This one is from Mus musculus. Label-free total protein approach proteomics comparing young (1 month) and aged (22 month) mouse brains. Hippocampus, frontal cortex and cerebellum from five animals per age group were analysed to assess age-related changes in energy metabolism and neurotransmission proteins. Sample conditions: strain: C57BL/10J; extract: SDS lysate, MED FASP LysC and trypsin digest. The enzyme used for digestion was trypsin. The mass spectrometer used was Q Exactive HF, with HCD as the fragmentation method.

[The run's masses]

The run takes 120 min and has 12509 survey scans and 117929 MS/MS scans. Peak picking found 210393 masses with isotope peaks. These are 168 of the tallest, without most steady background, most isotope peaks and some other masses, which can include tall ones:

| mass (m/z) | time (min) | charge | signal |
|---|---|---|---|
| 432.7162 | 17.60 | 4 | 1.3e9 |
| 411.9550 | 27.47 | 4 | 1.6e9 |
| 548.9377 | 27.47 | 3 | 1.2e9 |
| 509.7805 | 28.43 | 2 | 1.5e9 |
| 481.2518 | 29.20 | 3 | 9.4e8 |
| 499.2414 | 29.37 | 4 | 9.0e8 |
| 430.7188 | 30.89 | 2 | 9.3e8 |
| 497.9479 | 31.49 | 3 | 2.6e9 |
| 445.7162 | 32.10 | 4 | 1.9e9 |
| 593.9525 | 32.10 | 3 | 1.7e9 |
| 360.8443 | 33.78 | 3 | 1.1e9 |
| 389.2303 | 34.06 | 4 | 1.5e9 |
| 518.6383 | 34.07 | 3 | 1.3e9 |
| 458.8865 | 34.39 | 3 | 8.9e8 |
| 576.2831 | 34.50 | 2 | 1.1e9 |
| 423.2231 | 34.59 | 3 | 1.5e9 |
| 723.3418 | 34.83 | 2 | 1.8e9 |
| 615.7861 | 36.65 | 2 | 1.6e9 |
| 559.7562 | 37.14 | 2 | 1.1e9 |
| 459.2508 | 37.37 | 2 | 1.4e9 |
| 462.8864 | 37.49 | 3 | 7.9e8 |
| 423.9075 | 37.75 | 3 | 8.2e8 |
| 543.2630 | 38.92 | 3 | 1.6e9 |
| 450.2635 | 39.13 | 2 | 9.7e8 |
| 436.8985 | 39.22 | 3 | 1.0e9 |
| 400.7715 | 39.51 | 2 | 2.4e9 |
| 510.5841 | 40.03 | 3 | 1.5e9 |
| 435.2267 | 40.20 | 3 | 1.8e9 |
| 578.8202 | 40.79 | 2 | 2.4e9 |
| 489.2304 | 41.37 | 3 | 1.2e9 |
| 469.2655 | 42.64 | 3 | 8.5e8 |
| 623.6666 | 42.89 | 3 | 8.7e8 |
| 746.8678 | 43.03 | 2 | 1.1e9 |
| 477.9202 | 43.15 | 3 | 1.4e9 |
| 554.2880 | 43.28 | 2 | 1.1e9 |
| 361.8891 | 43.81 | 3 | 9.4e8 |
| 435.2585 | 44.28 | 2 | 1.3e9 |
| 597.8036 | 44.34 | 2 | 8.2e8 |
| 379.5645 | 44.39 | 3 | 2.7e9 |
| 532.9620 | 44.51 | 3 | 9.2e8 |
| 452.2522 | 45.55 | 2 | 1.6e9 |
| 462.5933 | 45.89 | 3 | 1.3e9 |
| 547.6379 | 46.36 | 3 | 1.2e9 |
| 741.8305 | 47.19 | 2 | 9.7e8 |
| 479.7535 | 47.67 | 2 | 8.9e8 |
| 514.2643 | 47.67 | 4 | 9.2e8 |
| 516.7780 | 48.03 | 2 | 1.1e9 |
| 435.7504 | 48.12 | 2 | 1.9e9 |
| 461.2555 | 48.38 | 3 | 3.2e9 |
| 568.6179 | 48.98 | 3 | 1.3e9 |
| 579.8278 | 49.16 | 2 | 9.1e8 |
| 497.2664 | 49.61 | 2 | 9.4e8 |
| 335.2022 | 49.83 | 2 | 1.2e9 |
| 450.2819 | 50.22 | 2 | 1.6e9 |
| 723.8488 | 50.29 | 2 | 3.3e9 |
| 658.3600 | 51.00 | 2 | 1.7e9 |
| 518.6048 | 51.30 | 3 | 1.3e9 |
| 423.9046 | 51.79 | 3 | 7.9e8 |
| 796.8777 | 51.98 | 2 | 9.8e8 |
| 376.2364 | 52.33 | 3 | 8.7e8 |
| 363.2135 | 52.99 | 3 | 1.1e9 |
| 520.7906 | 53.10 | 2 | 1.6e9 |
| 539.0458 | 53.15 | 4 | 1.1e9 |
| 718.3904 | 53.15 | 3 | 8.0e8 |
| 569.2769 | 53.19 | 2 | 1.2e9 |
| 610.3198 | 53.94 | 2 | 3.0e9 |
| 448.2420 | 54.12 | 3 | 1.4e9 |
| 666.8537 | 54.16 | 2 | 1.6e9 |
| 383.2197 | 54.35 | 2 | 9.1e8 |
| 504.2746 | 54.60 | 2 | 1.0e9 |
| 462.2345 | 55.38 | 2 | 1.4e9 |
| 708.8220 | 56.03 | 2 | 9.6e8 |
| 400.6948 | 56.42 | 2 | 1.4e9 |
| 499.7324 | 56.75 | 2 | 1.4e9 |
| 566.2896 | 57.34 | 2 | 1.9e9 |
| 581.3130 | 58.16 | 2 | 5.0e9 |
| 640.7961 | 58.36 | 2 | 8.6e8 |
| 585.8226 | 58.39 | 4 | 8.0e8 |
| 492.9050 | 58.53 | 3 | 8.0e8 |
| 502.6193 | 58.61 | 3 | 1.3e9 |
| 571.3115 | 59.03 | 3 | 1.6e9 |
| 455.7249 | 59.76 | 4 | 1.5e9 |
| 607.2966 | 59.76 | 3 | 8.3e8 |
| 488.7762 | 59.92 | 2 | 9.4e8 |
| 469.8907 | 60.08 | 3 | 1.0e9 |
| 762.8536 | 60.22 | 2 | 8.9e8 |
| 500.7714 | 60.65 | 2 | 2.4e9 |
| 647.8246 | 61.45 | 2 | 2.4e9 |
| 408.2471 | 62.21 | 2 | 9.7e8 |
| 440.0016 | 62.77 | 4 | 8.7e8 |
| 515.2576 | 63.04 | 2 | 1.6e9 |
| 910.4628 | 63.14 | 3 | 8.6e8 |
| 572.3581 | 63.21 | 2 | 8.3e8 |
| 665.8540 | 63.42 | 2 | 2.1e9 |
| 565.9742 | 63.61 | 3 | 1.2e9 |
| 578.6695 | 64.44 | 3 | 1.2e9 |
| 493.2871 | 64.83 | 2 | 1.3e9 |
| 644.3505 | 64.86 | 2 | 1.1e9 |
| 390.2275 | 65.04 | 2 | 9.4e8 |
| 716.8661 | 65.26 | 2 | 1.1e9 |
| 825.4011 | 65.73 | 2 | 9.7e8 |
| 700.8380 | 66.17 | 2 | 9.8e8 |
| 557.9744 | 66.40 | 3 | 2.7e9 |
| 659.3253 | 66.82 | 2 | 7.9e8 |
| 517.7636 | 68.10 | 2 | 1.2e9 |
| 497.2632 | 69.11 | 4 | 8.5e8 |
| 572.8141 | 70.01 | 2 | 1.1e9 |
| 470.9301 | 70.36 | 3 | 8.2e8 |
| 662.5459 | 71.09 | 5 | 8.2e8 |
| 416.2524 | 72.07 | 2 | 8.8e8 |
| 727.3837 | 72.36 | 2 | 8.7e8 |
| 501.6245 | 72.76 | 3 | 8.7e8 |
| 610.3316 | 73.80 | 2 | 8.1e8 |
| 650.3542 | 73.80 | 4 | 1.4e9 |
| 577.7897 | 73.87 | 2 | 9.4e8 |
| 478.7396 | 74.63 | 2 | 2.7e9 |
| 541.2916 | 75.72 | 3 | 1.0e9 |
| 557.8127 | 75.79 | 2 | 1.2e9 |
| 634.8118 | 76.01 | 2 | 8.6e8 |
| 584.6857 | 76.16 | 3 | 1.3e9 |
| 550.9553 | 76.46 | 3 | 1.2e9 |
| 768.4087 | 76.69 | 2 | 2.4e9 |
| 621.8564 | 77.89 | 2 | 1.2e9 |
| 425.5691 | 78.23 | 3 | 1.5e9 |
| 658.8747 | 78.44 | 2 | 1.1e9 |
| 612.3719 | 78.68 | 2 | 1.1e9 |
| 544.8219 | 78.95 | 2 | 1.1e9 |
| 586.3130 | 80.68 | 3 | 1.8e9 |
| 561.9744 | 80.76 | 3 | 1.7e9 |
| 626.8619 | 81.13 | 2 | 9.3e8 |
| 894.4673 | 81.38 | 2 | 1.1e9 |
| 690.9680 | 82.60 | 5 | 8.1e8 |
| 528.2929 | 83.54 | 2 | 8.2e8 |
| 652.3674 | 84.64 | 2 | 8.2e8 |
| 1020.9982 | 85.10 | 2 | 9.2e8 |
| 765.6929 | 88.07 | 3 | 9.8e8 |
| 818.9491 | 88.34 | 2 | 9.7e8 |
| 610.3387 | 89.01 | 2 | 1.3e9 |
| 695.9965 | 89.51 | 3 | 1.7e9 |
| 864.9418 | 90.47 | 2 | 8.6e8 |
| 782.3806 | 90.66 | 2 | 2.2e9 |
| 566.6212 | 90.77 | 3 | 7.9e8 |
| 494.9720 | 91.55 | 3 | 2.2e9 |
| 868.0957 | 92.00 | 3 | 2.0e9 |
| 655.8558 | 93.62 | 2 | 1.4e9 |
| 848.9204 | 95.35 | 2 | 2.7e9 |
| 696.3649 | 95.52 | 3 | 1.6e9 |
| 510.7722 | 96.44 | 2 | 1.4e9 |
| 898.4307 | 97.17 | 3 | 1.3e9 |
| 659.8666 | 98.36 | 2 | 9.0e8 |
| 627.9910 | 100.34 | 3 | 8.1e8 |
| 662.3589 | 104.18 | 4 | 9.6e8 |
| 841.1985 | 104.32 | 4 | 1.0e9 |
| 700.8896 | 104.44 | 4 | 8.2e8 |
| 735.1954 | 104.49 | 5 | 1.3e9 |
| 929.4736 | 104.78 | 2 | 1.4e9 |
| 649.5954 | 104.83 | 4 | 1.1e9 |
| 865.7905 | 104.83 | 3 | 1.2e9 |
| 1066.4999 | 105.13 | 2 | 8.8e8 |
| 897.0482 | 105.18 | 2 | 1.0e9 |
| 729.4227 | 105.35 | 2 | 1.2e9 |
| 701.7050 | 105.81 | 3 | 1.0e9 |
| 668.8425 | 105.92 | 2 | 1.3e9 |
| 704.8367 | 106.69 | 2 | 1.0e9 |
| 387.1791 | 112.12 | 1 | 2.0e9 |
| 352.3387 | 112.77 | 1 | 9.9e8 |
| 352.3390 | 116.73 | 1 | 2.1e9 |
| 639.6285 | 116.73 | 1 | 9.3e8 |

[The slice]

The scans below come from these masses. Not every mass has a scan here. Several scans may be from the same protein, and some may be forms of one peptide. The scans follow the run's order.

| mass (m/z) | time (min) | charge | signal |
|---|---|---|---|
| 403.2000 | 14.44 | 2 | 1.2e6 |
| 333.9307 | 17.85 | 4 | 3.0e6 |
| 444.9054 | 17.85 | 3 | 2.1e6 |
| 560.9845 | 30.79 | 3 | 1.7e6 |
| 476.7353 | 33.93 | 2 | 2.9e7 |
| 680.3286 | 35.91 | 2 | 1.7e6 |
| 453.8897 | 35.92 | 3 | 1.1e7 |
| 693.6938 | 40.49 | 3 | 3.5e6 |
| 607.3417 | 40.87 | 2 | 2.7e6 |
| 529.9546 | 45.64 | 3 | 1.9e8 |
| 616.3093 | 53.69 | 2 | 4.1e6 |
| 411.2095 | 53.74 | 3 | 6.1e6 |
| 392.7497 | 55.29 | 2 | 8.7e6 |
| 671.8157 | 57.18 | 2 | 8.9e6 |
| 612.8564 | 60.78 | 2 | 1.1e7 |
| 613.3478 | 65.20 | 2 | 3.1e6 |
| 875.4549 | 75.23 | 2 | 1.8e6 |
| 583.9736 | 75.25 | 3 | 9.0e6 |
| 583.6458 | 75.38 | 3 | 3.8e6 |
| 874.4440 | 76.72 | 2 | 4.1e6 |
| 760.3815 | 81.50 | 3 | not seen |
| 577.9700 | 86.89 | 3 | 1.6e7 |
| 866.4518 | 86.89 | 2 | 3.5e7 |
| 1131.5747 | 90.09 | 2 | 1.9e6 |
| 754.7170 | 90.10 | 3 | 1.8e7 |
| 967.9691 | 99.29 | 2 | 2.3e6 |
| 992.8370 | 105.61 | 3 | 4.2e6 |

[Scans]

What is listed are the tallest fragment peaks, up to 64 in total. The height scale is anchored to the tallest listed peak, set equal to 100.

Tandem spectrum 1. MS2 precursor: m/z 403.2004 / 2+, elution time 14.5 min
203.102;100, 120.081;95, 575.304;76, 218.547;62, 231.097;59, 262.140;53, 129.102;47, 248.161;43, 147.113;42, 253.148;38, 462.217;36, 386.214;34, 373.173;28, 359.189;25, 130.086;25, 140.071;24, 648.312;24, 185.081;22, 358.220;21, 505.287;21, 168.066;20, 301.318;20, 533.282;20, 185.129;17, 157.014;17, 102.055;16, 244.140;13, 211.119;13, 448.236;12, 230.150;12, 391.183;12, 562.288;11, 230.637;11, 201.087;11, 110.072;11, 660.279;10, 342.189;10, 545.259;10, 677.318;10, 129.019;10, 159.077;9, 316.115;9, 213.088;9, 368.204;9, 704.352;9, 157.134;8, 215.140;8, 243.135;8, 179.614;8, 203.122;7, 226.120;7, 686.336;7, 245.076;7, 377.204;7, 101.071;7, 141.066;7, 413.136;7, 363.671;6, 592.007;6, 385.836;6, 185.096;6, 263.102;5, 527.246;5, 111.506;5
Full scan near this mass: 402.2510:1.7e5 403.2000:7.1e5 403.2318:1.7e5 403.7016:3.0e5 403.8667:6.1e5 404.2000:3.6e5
Candidate sequences:
1. TELAEDK	99%
Ion assignments:
147.113: y1
262.140: y2
391.183: y3
462.217: y4
575.304: y5
704.352: y6
231.097: b2
129.102: y1-18
130.086: y1-17
373.173: y3-18
686.336: y6-18
213.088: b2-18
203.102: a2
316.115: int AED
102.055: imm E

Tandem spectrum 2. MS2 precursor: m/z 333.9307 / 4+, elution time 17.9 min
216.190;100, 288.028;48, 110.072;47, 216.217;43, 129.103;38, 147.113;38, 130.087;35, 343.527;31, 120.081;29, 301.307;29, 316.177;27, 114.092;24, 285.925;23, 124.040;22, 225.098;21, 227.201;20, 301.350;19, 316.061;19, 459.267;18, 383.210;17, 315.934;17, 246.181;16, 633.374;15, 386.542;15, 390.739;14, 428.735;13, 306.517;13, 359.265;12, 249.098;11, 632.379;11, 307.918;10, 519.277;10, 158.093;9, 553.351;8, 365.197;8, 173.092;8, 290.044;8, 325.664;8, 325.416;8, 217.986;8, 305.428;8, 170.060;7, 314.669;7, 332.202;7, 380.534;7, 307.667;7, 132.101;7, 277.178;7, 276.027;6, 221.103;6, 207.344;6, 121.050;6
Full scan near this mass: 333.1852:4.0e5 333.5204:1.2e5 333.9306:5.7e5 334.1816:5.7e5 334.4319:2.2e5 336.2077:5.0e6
Candidate sequences:
1. NATEHVQGHLVK	99%
Ion assignments:
147.113: y1
246.181: y2
359.265: y3
553.351: y5
277.178: y5^2+
390.739: y7^2+
459.267: y8^2+
306.517: y8^3+
383.210: y10^3+
129.103: y1-18
130.087: y1-17
158.093: a2
110.072: imm H

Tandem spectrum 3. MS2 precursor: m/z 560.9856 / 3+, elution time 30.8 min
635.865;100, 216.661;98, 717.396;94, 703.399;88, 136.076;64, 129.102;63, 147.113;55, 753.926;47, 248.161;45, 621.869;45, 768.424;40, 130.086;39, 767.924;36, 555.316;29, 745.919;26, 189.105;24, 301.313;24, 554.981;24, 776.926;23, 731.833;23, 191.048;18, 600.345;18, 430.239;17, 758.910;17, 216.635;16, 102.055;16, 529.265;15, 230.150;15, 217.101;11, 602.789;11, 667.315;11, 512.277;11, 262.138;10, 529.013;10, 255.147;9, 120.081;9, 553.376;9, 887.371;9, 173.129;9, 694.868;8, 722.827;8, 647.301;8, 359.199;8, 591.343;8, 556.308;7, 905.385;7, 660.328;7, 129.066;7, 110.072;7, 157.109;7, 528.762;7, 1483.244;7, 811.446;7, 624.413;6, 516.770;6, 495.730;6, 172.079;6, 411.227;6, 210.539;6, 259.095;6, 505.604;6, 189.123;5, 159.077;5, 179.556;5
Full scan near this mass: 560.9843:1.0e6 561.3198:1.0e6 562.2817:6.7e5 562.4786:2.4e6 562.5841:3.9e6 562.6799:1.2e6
Candidate sequences:
1. RALIVASRGSTSAYTK	90%
Ion assignments:
147.113: y1
248.161: y2
411.227: y3
529.265: y10^2+
553.376: b5
624.413: b6
600.345: b12^2+
635.865: b13^2+
717.396: b14^2+
767.924: b15^2+
129.102: y1-18
130.086: y1-17
230.150: y2-18
753.926: y15-18^2+
591.343: b12-18^2+
758.910: b15-18^2+
554.981: prec-18^3+
555.316: prec-17^3+
159.077: int AS
136.076: imm Y
768.424: b15^2+ iso1

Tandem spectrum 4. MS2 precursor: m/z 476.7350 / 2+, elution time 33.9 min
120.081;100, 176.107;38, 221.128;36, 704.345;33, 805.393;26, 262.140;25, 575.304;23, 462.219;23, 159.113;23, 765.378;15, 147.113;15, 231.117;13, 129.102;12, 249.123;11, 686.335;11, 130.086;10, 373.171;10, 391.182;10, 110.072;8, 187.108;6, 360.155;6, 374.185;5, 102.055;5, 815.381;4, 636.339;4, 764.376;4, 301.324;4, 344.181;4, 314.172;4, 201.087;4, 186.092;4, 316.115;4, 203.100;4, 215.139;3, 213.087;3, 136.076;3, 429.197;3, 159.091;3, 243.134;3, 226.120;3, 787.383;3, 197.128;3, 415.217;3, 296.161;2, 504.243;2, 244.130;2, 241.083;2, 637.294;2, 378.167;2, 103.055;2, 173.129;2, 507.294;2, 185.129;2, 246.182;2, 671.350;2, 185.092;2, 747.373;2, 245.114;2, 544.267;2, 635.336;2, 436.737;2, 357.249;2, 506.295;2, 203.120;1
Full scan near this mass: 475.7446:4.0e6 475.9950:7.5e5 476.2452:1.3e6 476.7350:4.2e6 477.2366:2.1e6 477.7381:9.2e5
Relative to scan 1, this peptide measures about 147.07 Da heavier. Shared peaks include that scan's y1, y2, y3, y4, y5 and y6. Shifted by that mass: that scan's b2 to 378.167 (b3 here).
Candidate sequences:
1. FTELAEDK	99%
Ion assignments:
147.113: y1
262.140: y2
391.182: y3
462.219: y4
575.304: y5
704.345: y6
805.393: y7
249.123: b2
378.167: b3
129.102: y1-18
130.086: y1-17
244.130: y2-18
245.114: y2-17
373.171: y3-18
686.335: y6-18
787.383: y7-18
360.155: b3-18
221.128: a2
185.129: int LA
201.087: int AE
215.139: int EL-28
243.134: int EL
296.161: int ELA-18
314.172: int ELA
316.115: int AED
344.181: int TEL
415.217: int TELA
429.197: int LAED
102.055: imm E
120.081: imm F

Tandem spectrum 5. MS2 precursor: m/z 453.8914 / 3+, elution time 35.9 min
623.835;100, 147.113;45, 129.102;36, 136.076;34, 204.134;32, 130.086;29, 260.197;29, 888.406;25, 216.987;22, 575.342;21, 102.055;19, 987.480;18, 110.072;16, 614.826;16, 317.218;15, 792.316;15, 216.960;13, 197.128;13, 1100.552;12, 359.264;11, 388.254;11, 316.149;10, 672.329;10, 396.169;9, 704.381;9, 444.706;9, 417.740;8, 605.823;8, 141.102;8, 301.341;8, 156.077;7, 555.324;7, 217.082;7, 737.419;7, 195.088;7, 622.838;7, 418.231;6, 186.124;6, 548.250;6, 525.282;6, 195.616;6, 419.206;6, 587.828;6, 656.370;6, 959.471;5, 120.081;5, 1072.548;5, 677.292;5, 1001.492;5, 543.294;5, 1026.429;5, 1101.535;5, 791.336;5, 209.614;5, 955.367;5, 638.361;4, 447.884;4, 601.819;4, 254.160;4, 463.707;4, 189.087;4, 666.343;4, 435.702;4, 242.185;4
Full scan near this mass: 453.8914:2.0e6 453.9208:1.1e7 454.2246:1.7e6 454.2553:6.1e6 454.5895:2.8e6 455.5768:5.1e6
Candidate sequences:
1. QLGHEEDYALGK	90%
Ion assignments:
147.113: y1
204.134: y2
317.218: y3
388.254: y4
666.343: y6
129.102: y1-18
130.086: y1-17
186.124: y2-18
419.206: b4-17
209.614: b4-18^2+
548.250: b5-17
677.292: b6-17
791.336: b7-18
792.316: b7-17
396.169: b7-18^2+
447.884: prec-18^3+
102.055: imm E
110.072: imm H
136.076: imm Y

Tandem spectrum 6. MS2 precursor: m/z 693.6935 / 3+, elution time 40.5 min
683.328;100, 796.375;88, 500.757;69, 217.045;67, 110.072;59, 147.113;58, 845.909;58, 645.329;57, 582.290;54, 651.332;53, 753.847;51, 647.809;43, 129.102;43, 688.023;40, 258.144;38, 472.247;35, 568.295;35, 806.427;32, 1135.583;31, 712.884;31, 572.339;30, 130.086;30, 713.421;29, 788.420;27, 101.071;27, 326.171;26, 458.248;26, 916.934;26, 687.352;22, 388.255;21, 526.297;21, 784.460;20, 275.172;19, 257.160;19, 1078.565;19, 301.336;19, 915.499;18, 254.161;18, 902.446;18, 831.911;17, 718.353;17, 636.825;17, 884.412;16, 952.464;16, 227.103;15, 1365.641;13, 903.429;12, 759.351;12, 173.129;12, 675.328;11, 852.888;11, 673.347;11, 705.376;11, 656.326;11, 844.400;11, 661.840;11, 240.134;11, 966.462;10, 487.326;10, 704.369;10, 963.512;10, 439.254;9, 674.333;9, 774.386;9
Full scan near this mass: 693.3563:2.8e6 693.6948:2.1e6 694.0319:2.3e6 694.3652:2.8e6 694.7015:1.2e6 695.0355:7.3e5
Candidate sequences:
1. RPHASVGTHGYMAPEVLQK at M+1	98%
Ion assignments:
147.113: y1
275.172: y2
388.255: y3
487.326: y4
713.421: y6
784.460: y7
915.499: y8
458.248: y8^2+
1078.565: y9
1135.583: y10
568.295: y10^2+
636.825: y11^2+
687.352: y12^2+
254.161: b2
705.376: b7
806.427: b8
472.247: b9^2+
500.757: b10^2+
582.290: b11^2+
647.809: b12^2+
1365.641: b13
683.328: b13^2+
796.375: b15^2+
845.909: b16^2+
902.446: b17^2+
129.102: y1-18
130.086: y1-17
257.160: y2-18
258.144: y2-17
788.420: b8-18
227.103: int PE
326.171: int PEV
439.254: int PEVL
101.071: imm Q
110.072: imm H

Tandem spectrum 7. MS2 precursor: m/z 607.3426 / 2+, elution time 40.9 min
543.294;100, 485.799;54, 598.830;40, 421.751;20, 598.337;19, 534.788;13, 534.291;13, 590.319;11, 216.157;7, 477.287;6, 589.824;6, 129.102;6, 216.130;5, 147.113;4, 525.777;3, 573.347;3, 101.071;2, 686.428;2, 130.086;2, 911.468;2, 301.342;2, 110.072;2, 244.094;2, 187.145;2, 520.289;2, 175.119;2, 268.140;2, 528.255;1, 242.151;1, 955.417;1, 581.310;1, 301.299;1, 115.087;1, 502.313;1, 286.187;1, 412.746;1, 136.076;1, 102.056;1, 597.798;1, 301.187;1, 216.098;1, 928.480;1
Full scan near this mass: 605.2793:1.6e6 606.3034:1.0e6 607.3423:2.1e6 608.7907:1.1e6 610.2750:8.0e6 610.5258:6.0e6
Candidate sequences: no peptide assigned

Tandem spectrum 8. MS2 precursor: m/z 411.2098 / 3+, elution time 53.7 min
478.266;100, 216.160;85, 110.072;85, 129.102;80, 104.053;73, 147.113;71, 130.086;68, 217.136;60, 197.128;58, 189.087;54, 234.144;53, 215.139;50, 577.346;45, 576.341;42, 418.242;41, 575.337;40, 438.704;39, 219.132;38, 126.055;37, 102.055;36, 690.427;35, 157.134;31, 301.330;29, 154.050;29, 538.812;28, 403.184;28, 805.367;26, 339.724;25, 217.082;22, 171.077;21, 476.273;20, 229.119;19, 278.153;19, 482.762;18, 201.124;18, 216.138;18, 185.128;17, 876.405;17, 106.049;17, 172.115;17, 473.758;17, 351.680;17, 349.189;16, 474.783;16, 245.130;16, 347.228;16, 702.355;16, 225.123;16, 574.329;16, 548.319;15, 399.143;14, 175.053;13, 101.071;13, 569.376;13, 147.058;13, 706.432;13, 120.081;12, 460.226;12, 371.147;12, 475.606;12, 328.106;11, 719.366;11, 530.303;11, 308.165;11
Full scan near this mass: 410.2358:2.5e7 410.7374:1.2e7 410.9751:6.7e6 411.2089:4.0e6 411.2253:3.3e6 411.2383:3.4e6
Candidate sequences:
1. ELLACSHPFSK	99%
Ion assignments:
147.113: y1
234.144: y2
478.266: y4
308.165: y5^2+
702.355: y6
351.680: y6^2+
805.367: y7
403.184: y7^2+
876.405: y8
438.704: y8^2+
129.102: y1-18
130.086: y1-17
225.123: b2-18
102.055: a1
215.139: a2
328.106: int CSH
399.143: int ACSH
110.072: imm H
120.081: imm F

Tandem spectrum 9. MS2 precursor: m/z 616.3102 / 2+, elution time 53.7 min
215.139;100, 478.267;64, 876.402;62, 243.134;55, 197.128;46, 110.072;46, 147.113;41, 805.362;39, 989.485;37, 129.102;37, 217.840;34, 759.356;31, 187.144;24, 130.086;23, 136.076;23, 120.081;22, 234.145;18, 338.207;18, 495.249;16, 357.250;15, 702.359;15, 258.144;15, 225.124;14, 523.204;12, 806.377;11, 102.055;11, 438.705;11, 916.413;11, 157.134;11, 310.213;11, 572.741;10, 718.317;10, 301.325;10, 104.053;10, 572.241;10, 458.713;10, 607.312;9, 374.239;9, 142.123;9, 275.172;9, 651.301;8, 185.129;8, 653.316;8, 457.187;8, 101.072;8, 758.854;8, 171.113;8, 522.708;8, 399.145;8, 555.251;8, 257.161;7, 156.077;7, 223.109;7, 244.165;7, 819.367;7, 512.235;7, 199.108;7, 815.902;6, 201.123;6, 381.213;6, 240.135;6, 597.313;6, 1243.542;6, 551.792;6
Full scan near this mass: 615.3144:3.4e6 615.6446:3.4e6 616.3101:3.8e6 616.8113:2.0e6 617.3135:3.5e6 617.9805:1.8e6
Same neutral mass as scan 8, at another charge and at about the same time. Shared peaks include that scan's y1, y2, y4, y6, y7, y8 and y8^2+.
Candidate sequences:
1. ELLACSHPFSK	99%
Ion assignments:
147.113: y1
234.145: y2
381.213: y3
478.267: y4
702.359: y6
805.362: y7
876.402: y8
438.705: y8^2+
989.485: y9
495.249: y9^2+
551.792: y10^2+
243.134: b2
129.102: y1-18
130.086: y1-17
597.313: y5-18
225.124: b2-18
338.207: b3-18
102.055: a1
215.139: a2
157.134: int LA-28
185.129: int LA
399.145: int ACSH
110.072: imm H
120.081: imm F

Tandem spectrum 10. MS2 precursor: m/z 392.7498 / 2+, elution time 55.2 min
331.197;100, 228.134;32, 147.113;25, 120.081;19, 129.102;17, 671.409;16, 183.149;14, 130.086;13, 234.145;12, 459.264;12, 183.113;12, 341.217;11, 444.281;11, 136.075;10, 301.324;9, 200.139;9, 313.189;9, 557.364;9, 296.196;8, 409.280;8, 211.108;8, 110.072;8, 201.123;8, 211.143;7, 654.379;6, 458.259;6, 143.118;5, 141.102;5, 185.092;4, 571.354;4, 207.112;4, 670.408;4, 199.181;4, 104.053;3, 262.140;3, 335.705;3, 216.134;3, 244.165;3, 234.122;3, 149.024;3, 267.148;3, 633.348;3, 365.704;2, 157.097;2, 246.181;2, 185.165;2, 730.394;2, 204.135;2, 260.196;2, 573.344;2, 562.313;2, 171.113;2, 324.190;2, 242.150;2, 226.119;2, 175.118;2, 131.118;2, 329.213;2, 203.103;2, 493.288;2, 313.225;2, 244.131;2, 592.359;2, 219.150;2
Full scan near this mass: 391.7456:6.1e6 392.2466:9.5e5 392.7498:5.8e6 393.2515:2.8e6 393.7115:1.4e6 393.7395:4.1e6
Candidate sequences:
1. INLIPSK	75%
2. LNILPSK	25%
Ion assignments, assuming the first:
147.113: y1
234.145: y2
331.197: y3
444.281: y4
557.364: y5
671.409: y6
228.134: b2
341.217: b3
129.102: y1-18
130.086: y1-17
216.134: y2-18
313.189: y3-18
654.379: y6-17
211.108: b2-17
324.190: b3-17
200.139: a2
313.225: a3
157.097: int PS-28
183.149: int IP-28
185.092: int PS
211.143: int IP

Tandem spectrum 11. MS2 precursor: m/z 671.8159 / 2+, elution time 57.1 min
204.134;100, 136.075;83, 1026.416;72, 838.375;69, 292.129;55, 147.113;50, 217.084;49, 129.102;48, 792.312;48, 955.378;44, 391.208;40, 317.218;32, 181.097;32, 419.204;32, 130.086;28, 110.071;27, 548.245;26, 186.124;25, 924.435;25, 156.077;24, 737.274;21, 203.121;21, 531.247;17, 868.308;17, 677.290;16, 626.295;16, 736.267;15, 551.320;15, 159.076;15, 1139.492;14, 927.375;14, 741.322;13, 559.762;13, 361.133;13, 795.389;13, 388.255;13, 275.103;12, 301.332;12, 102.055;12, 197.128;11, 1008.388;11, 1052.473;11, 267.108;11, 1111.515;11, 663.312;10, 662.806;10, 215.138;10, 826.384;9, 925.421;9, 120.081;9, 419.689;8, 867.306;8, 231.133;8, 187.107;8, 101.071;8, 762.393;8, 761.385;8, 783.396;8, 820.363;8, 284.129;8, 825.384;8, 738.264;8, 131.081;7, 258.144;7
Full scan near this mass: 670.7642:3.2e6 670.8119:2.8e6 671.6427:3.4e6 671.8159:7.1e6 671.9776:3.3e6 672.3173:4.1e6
Against scan 5, this peptide measures about 17.04 Da lighter. Shared peaks include that scan's y1, y2, y3 and y4.
Candidate sequences:
1. (pyro)-QLGHEEDYALGK	99%
Ion assignments:
147.113: y1
204.134: y2
317.218: y3
388.255: y4
551.320: y5
795.389: y7
924.435: y8
531.247: y9^2+
559.762: y10^2+
419.204: b4
548.245: b5
677.290: b6
792.312: b7
955.378: b8
1026.416: b9
1139.492: b10
129.102: y1-18
130.086: y1-17
186.124: y2-18
187.107: y2-17
197.128: a2
391.208: a4
662.806: prec-18^2+
267.108: int HE
101.071: imm Q
102.055: imm E
110.071: imm H
136.075: imm Y
663.312: prec-18^2+ iso1
Likely interfering peptide: YQVDPDACFSAK/2 at m/z 672.30, with b2 292.129, y6 626.295, y7 741.322, y8 838.375, y10 1052.473

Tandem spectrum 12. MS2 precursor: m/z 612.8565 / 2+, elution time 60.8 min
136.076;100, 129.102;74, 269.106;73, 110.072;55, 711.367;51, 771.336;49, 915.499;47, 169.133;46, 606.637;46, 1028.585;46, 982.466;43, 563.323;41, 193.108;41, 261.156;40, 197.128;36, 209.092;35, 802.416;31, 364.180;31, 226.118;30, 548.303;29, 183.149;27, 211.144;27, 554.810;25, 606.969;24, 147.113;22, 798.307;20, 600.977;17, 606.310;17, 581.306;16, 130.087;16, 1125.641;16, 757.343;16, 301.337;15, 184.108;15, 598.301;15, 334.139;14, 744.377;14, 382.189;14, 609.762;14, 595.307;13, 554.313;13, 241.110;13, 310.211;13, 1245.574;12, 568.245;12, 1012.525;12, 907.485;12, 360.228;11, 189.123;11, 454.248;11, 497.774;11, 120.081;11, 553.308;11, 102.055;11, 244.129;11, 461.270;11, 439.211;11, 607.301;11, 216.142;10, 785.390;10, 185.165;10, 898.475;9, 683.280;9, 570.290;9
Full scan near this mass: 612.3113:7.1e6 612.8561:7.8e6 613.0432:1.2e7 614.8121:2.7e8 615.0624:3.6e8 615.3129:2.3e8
Candidate sequences:
1. VPLIQRGSANGL	90%
Ion assignments:
189.123: y2
802.416: y8
915.499: y9
1028.585: y10
1125.641: y11
563.323: y11^2+
197.128: b2
310.211: b3
785.390: y8-17
898.475: y9-17
554.313: y11-18^2+
554.810: y11-17^2+
169.133: a2
Likely interfering peptide: HMLGEDDYTRPPEPVYSTVNK/4 at m/z 612.79, with y1 147.113, y2 261.156, b2 269.106, b3 382.189, b4 439.211, y4 461.270, y5 548.303, b6 683.280, y6 711.367, b7 798.307, y8 907.485

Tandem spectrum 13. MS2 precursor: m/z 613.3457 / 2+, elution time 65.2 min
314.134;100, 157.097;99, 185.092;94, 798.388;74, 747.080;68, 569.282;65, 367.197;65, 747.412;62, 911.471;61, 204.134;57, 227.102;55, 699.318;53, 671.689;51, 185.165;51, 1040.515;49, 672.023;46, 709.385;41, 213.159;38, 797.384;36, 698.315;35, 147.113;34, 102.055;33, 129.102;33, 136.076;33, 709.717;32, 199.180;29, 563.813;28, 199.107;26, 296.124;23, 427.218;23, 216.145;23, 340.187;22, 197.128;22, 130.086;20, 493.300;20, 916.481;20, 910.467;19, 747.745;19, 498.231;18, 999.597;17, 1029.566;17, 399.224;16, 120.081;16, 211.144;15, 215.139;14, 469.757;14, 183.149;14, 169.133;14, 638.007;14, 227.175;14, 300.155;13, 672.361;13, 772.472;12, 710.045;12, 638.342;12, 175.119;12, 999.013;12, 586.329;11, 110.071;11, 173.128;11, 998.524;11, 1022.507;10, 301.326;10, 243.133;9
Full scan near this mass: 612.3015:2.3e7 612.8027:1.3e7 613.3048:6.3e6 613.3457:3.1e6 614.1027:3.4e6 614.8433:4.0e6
Candidate sequences:
1. VPLIQRGSAN(deam)GL	20%
2. IIFLFEASTGK	5%
Ion assignments, assuming the first:
916.481: y9
1029.566: y10
563.813: y11^2+
197.128: b2
169.133: a2

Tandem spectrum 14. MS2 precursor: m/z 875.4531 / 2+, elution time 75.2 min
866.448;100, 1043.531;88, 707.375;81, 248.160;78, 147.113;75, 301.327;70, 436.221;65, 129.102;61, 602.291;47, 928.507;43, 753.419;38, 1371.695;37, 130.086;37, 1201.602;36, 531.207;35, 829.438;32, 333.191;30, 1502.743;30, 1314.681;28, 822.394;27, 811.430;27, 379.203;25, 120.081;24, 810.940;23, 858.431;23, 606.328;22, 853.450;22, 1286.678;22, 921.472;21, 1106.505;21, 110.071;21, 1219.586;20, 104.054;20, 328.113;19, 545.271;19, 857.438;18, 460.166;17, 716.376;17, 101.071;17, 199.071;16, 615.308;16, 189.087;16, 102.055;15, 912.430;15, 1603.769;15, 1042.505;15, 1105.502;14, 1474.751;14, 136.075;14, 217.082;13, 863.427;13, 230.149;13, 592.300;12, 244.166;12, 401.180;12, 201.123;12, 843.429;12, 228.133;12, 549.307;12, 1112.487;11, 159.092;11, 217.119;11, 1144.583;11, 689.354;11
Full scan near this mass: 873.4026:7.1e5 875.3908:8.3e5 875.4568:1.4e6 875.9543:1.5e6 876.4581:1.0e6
Candidate sequences:
1. Q(deam)DRTLTIVDTGIGMTK	99%
Ion assignments:
147.113: y1
248.160: y2
379.203: y3
436.221: y4
549.307: y5
606.328: y6
707.375: y7
822.394: y8
921.472: y9
753.419: y14^2+
810.940: y15^2+
401.180: b3
615.308: b5
829.438: b7
928.507: b8
1043.531: b9
1144.583: b10
1201.602: b11
1314.681: b12
1371.695: b13
1502.743: b14
1603.769: b15
129.102: y1-18
130.086: y1-17
230.149: y2-18
689.354: y7-18
811.430: b7-18
592.300: b11-18^2+
102.055: a1
217.082: a2
1474.751: a14
866.448: prec-18^2+
228.133: int GIG
104.054: imm M

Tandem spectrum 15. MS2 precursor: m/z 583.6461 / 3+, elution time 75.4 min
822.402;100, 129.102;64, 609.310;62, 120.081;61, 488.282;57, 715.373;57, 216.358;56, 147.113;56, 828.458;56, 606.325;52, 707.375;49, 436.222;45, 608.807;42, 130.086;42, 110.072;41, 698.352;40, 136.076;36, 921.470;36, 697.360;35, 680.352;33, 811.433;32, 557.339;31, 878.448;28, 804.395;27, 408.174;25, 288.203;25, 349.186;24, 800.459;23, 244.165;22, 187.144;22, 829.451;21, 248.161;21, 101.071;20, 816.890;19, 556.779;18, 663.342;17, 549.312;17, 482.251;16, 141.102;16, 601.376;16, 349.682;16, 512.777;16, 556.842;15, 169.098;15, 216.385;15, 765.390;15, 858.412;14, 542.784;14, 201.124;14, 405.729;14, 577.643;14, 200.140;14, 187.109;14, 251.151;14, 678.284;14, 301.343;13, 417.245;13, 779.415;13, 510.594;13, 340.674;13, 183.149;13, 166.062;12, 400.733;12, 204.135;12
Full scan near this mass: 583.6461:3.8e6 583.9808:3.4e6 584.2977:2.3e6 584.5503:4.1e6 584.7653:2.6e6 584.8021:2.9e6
Relative to scan 14, this peptide measures about 0.98 Da lighter. Shared peaks include scan 14's y1, y2, y4, y6, y7, y8 and y9. Moved by the same mass: scan 14's b7 to 828.458.
Candidate sequences:
1. QDRTLTIVDTGIGMTK	99%
Ion assignments:
147.113: y1
248.161: y2
436.222: y4
606.325: y6
707.375: y7
822.402: y8
921.470: y9
715.373: b6
828.458: b7
129.102: y1-18
130.086: y1-17
804.395: y8-18
697.360: b6-18
698.352: b6-17
349.186: b6-18^2+
811.433: b7-17
405.729: b7-18^2+
512.777: b9-18^2+
101.071: a1
800.459: a7
577.643: prec-18^3+

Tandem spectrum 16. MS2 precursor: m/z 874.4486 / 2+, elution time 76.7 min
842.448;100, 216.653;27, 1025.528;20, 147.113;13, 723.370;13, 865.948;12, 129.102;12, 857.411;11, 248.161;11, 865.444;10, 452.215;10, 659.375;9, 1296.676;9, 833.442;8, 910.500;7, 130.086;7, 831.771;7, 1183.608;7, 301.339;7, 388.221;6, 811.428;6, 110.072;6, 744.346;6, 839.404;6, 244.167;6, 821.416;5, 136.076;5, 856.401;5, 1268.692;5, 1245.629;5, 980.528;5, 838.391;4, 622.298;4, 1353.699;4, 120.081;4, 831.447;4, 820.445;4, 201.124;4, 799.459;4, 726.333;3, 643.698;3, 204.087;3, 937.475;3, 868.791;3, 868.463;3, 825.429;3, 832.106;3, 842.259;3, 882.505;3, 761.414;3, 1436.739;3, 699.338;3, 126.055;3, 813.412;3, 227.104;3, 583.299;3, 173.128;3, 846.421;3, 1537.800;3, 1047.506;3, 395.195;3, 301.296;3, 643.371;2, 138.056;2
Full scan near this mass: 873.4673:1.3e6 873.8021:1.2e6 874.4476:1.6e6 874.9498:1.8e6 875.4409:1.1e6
Candidate sequences:
1. (pyro)-QDRTLTIVDTGIGM(ox)TK	99%
Ion assignments:
147.113: y1
248.161: y2
395.195: y3
452.215: y4
723.370: y7
838.391: y8
937.475: y9
761.414: y14^2+
811.428: b7
910.500: b8
1025.528: b9
1183.608: b11
1296.676: b12
1353.699: b13
129.102: y1-18
130.086: y1-17
388.221: y4-64
659.375: y7-64
583.299: b11-18^2+
1436.739: b14-64
882.505: a8
842.448: prec-64^2+
865.444: prec-18^2+
865.948: prec-18^2+ iso1

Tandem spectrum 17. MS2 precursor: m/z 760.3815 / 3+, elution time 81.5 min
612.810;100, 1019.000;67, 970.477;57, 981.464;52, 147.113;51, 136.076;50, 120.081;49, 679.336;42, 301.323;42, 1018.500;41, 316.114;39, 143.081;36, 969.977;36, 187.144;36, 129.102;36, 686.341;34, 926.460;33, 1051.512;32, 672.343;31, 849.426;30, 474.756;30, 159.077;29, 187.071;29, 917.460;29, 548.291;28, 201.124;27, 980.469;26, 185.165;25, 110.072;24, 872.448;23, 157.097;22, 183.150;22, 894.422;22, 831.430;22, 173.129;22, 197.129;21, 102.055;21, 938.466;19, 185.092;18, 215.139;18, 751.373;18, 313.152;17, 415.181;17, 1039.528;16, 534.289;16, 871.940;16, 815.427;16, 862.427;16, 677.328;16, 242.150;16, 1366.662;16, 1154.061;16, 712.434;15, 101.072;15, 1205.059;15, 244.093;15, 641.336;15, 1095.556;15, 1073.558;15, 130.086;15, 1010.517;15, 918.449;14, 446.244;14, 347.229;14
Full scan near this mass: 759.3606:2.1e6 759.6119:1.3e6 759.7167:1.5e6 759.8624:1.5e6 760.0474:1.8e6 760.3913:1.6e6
Candidate sequences:
1. LSELLRYYTSASGDEM(ox)VSLK at M+1	90%
Ion assignments:
147.113: y1
347.229: y3
894.422: y8
981.464: y9
918.449: y16^2+
1039.528: y18^2+
201.124: b2
712.434: b6
129.102: y1-18
130.086: y1-17
215.139: y4-17^2+
917.460: y9-64
173.129: a2
102.055: imm E
136.076: imm Y

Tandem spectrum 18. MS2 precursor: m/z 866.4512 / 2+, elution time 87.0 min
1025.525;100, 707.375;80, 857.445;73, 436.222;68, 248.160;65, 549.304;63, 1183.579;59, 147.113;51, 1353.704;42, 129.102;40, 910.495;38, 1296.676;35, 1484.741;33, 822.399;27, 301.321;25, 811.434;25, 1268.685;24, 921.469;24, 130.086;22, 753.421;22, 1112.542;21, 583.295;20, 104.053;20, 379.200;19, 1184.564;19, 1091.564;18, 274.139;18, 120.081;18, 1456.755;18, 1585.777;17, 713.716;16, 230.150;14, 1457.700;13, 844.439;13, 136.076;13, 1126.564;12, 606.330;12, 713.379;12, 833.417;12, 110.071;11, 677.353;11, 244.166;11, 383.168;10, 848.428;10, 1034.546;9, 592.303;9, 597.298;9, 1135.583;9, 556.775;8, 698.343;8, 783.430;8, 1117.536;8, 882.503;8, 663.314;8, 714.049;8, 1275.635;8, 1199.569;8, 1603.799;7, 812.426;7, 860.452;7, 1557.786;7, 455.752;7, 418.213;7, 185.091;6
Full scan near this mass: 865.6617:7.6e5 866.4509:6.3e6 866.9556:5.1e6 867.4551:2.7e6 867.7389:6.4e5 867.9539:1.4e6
Relative to scan 16, this peptide measures about 15.99 Da lighter. Shared peaks include scan 16's b7, b8, b9, b12, b13, y1 and y2. Shifted by that mass: that scan's y3 to 379.200, y4 to 436.222, y7 to 707.375, y8 to 822.399, y9 to 921.469.
Candidate sequences:
1. (pyro)-QDRTLTIVDTGIGMTK	99%
Ion assignments:
147.113: y1
248.160: y2
379.200: y3
436.222: y4
549.304: y5
606.330: y6
707.375: y7
822.399: y8
921.469: y9
1034.546: y10
1135.583: y11
753.421: y14^2+
383.168: b3
597.298: b5
698.343: b6
811.434: b7
910.495: b8
455.752: b8^2+
1025.525: b9
1126.564: b10
1183.579: b11
592.303: b11^2+
1296.676: b12
1353.704: b13
677.353: b13^2+
1484.741: b14
1585.777: b15
129.102: y1-18
130.086: y1-17
230.150: y2-18
418.213: y4-18
583.295: b11-18^2+
783.430: a7
882.503: a8
1268.685: a12
1557.786: a15
857.445: prec-18^2+
104.053: imm M

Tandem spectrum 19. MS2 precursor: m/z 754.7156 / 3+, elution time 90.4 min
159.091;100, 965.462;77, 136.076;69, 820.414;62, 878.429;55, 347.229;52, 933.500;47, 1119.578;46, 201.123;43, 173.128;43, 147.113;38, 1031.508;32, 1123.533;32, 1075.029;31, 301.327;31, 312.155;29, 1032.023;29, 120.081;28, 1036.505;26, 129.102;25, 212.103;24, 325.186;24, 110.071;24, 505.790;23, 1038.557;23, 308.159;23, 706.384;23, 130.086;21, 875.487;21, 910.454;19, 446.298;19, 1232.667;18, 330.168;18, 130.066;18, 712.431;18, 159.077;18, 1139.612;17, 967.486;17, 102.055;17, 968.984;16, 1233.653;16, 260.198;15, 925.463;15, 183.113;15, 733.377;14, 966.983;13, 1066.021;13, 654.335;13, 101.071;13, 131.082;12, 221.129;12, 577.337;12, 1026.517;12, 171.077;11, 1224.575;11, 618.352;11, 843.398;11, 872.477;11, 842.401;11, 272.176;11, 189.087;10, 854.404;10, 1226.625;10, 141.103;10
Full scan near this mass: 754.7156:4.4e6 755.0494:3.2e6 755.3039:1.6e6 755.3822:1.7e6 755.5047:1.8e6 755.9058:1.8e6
Candidate sequences:
1. LSELLRYYTSASGDEMVSLK	99%
Ion assignments:
147.113: y1
260.198: y2
347.229: y3
446.298: y4
577.337: y5
706.384: y6
878.429: y8
965.462: y9
1036.505: y10
1123.533: y11
1224.575: y12
910.454: y16^2+
966.983: y17^2+
1031.508: y18^2+
1075.029: y19^2+
201.123: b2
330.168: b3
712.431: b6
875.487: b7
1038.557: b8
1139.612: b9
1226.625: b10
843.398: b15^2+
129.102: y1-18
130.086: y1-17
1066.021: y19-18^2+
183.113: b2-18
312.155: b3-18
173.128: a2
131.082: int SA-28
159.077: int SA
171.077: int TS-18
189.087: int TS
102.055: imm E
136.076: imm Y
967.486: y17^2+ iso1

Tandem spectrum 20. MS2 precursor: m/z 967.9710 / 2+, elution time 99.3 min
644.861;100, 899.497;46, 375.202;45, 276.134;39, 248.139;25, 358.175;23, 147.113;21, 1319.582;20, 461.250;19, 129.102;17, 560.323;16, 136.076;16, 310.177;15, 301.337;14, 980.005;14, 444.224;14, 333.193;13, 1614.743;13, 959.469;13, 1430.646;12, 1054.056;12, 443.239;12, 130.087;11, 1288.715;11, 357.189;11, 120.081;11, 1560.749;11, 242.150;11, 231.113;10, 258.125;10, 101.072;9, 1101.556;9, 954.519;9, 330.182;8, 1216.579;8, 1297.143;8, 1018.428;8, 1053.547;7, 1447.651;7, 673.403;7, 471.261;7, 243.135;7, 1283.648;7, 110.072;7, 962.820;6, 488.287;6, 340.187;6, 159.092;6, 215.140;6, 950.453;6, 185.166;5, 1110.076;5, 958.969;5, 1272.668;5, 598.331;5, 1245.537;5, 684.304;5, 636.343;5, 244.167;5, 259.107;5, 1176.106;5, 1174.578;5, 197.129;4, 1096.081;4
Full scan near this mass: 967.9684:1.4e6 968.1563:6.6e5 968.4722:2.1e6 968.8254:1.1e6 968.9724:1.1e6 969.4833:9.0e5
Candidate sequences:
1. QFVLQCDSDPELVQWK	99%
Ion assignments:
147.113: y1
333.193: y2
461.250: y3
560.323: y4
673.403: y5
899.497: y7
1101.556: y9
1216.579: y10
1319.582: y11
1447.651: y12
1560.749: y13
276.134: b2
375.202: b3
488.287: b4
129.102: y1-18
130.087: y1-17
443.239: y3-18
444.224: y3-17
258.125: b2-18
259.107: b2-17
357.189: b3-18
358.175: b3-17
471.261: b4-17
598.331: b5-18
1018.428: b9-18
101.072: a1
248.139: a2
958.969: prec-18^2+
215.140: int EL-28
242.150: int LQ
243.135: int EL
340.187: int PEL
120.081: imm F
159.092: imm W

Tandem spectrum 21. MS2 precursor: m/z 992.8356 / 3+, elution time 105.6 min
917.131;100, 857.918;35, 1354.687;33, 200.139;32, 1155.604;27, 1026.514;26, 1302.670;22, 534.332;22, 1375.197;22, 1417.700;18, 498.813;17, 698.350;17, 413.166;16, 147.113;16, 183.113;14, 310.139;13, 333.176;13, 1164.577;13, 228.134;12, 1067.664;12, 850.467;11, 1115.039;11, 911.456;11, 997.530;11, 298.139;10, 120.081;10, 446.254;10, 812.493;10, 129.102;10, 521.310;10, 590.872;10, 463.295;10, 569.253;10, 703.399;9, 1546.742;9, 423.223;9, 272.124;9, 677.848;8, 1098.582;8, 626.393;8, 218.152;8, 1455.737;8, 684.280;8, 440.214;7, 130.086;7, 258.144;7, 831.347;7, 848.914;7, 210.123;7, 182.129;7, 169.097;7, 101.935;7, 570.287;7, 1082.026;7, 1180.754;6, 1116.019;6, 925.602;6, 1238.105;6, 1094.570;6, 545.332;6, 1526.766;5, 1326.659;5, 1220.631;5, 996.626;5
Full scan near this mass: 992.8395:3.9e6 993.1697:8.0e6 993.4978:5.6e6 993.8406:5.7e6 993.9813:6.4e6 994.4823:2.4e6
Candidate sequences:
1. QVPPDLFQPYIEEICQNLRGDVFQK	90%
Ion assignments:
147.113: y1
521.310: y4
1026.514: y17^2+
1326.659: y22^2+
1375.197: y23^2+
917.131: y23^3+
228.134: b2
129.102: y1-18
130.086: y1-17
258.144: y2-17
1082.026: y18-17^2+
210.123: b2-18
200.139: a2
272.124: int GDV
310.139: int PPD
423.223: int PPDL
698.350: int PPDLFQ
120.081: imm F

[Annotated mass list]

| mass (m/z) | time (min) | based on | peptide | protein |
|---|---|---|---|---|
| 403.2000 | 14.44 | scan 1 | TELAEDK | Hsp90aa1 |
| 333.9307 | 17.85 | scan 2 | NATEHVQGHLVK | Grk2 |
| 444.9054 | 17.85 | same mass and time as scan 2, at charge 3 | NATEHVQGHLVK | Grk2 |
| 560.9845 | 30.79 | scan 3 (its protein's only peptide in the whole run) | RALIVASRGSTSAYTK | Snupn (rests on one peptide) |
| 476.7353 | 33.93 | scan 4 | FTELAEDK | Hsp90aa1 |
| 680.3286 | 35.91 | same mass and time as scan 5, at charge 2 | QLGHEEDYALGK | Grk2 |
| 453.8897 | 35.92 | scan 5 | QLGHEEDYALGK | Grk2 |
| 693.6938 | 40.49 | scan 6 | RPHASVGTHGYMAPEVLQK at M+1 | Grk2 |
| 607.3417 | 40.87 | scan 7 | unassigned | - |
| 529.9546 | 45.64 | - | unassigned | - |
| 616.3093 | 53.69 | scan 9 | ELLACSHPFSK | Grk2 |
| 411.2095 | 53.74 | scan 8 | ELLACSHPFSK | Grk2 |
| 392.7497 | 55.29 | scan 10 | INLIPSK (I or L uncertain) | Hsp90aa1 (or a close relative) |
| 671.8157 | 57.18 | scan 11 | (pyro)-QLGHEEDYALGK | Grk2 |
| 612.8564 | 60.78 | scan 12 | VPLIQRGSANGL | Grk2 |
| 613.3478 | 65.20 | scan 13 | VPLIQRGSAN(deam)GL (only a guess) | Grk2, if the peptide is right |
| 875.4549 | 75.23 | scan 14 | Q(deam)DRTLTIVDTGIGMTK | Hsp90aa1 |
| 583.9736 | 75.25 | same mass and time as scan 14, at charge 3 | Q(deam)DRTLTIVDTGIGMTK | Hsp90aa1 |
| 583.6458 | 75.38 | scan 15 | QDRTLTIVDTGIGMTK | Hsp90aa1 |
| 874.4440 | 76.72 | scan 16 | (pyro)-QDRTLTIVDTGIGM(ox)TK | Hsp90aa1 |
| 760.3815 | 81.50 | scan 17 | LSELLRYYTSASGDEM(ox)VSLK at M+1 | Hsp90aa1 |
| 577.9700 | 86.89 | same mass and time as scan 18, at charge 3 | (pyro)-QDRTLTIVDTGIGMTK | Hsp90aa1 |
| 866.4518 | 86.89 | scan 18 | (pyro)-QDRTLTIVDTGIGMTK | Hsp90aa1 |
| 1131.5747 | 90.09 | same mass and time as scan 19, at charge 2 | LSELLRYYTSASGDEMVSLK | Hsp90aa1 |
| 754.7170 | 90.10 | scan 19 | LSELLRYYTSASGDEMVSLK | Hsp90aa1 |
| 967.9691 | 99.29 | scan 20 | QFVLQCDSDPELVQWK | Grk2 |
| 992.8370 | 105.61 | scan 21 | QVPPDLFQPYIEEICQNLRGDVFQK | Grk2 |

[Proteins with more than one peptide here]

- Scans 1, 4, 10, 14, 15, 16, 17, 18 and 19: 5 peptides of Heat shock protein HSP 90-alpha (Hsp90aa1, P07901). These scans cover residues 78-100, 425-432 and 460-479 of its 733 residues. 1 of the peptides could also come from a close relative.
- Scans 2, 5, 6, 8, 9, 11, 12, 20 and 21: 7 peptides of Beta-adrenergic receptor kinase 1 (Grk2, Q99MK8). These scans cover residues 116-138, 140-164, 346-364, 546-557, 629-644 and 678-689 of its 689 residues. Scan 13 may belong here too.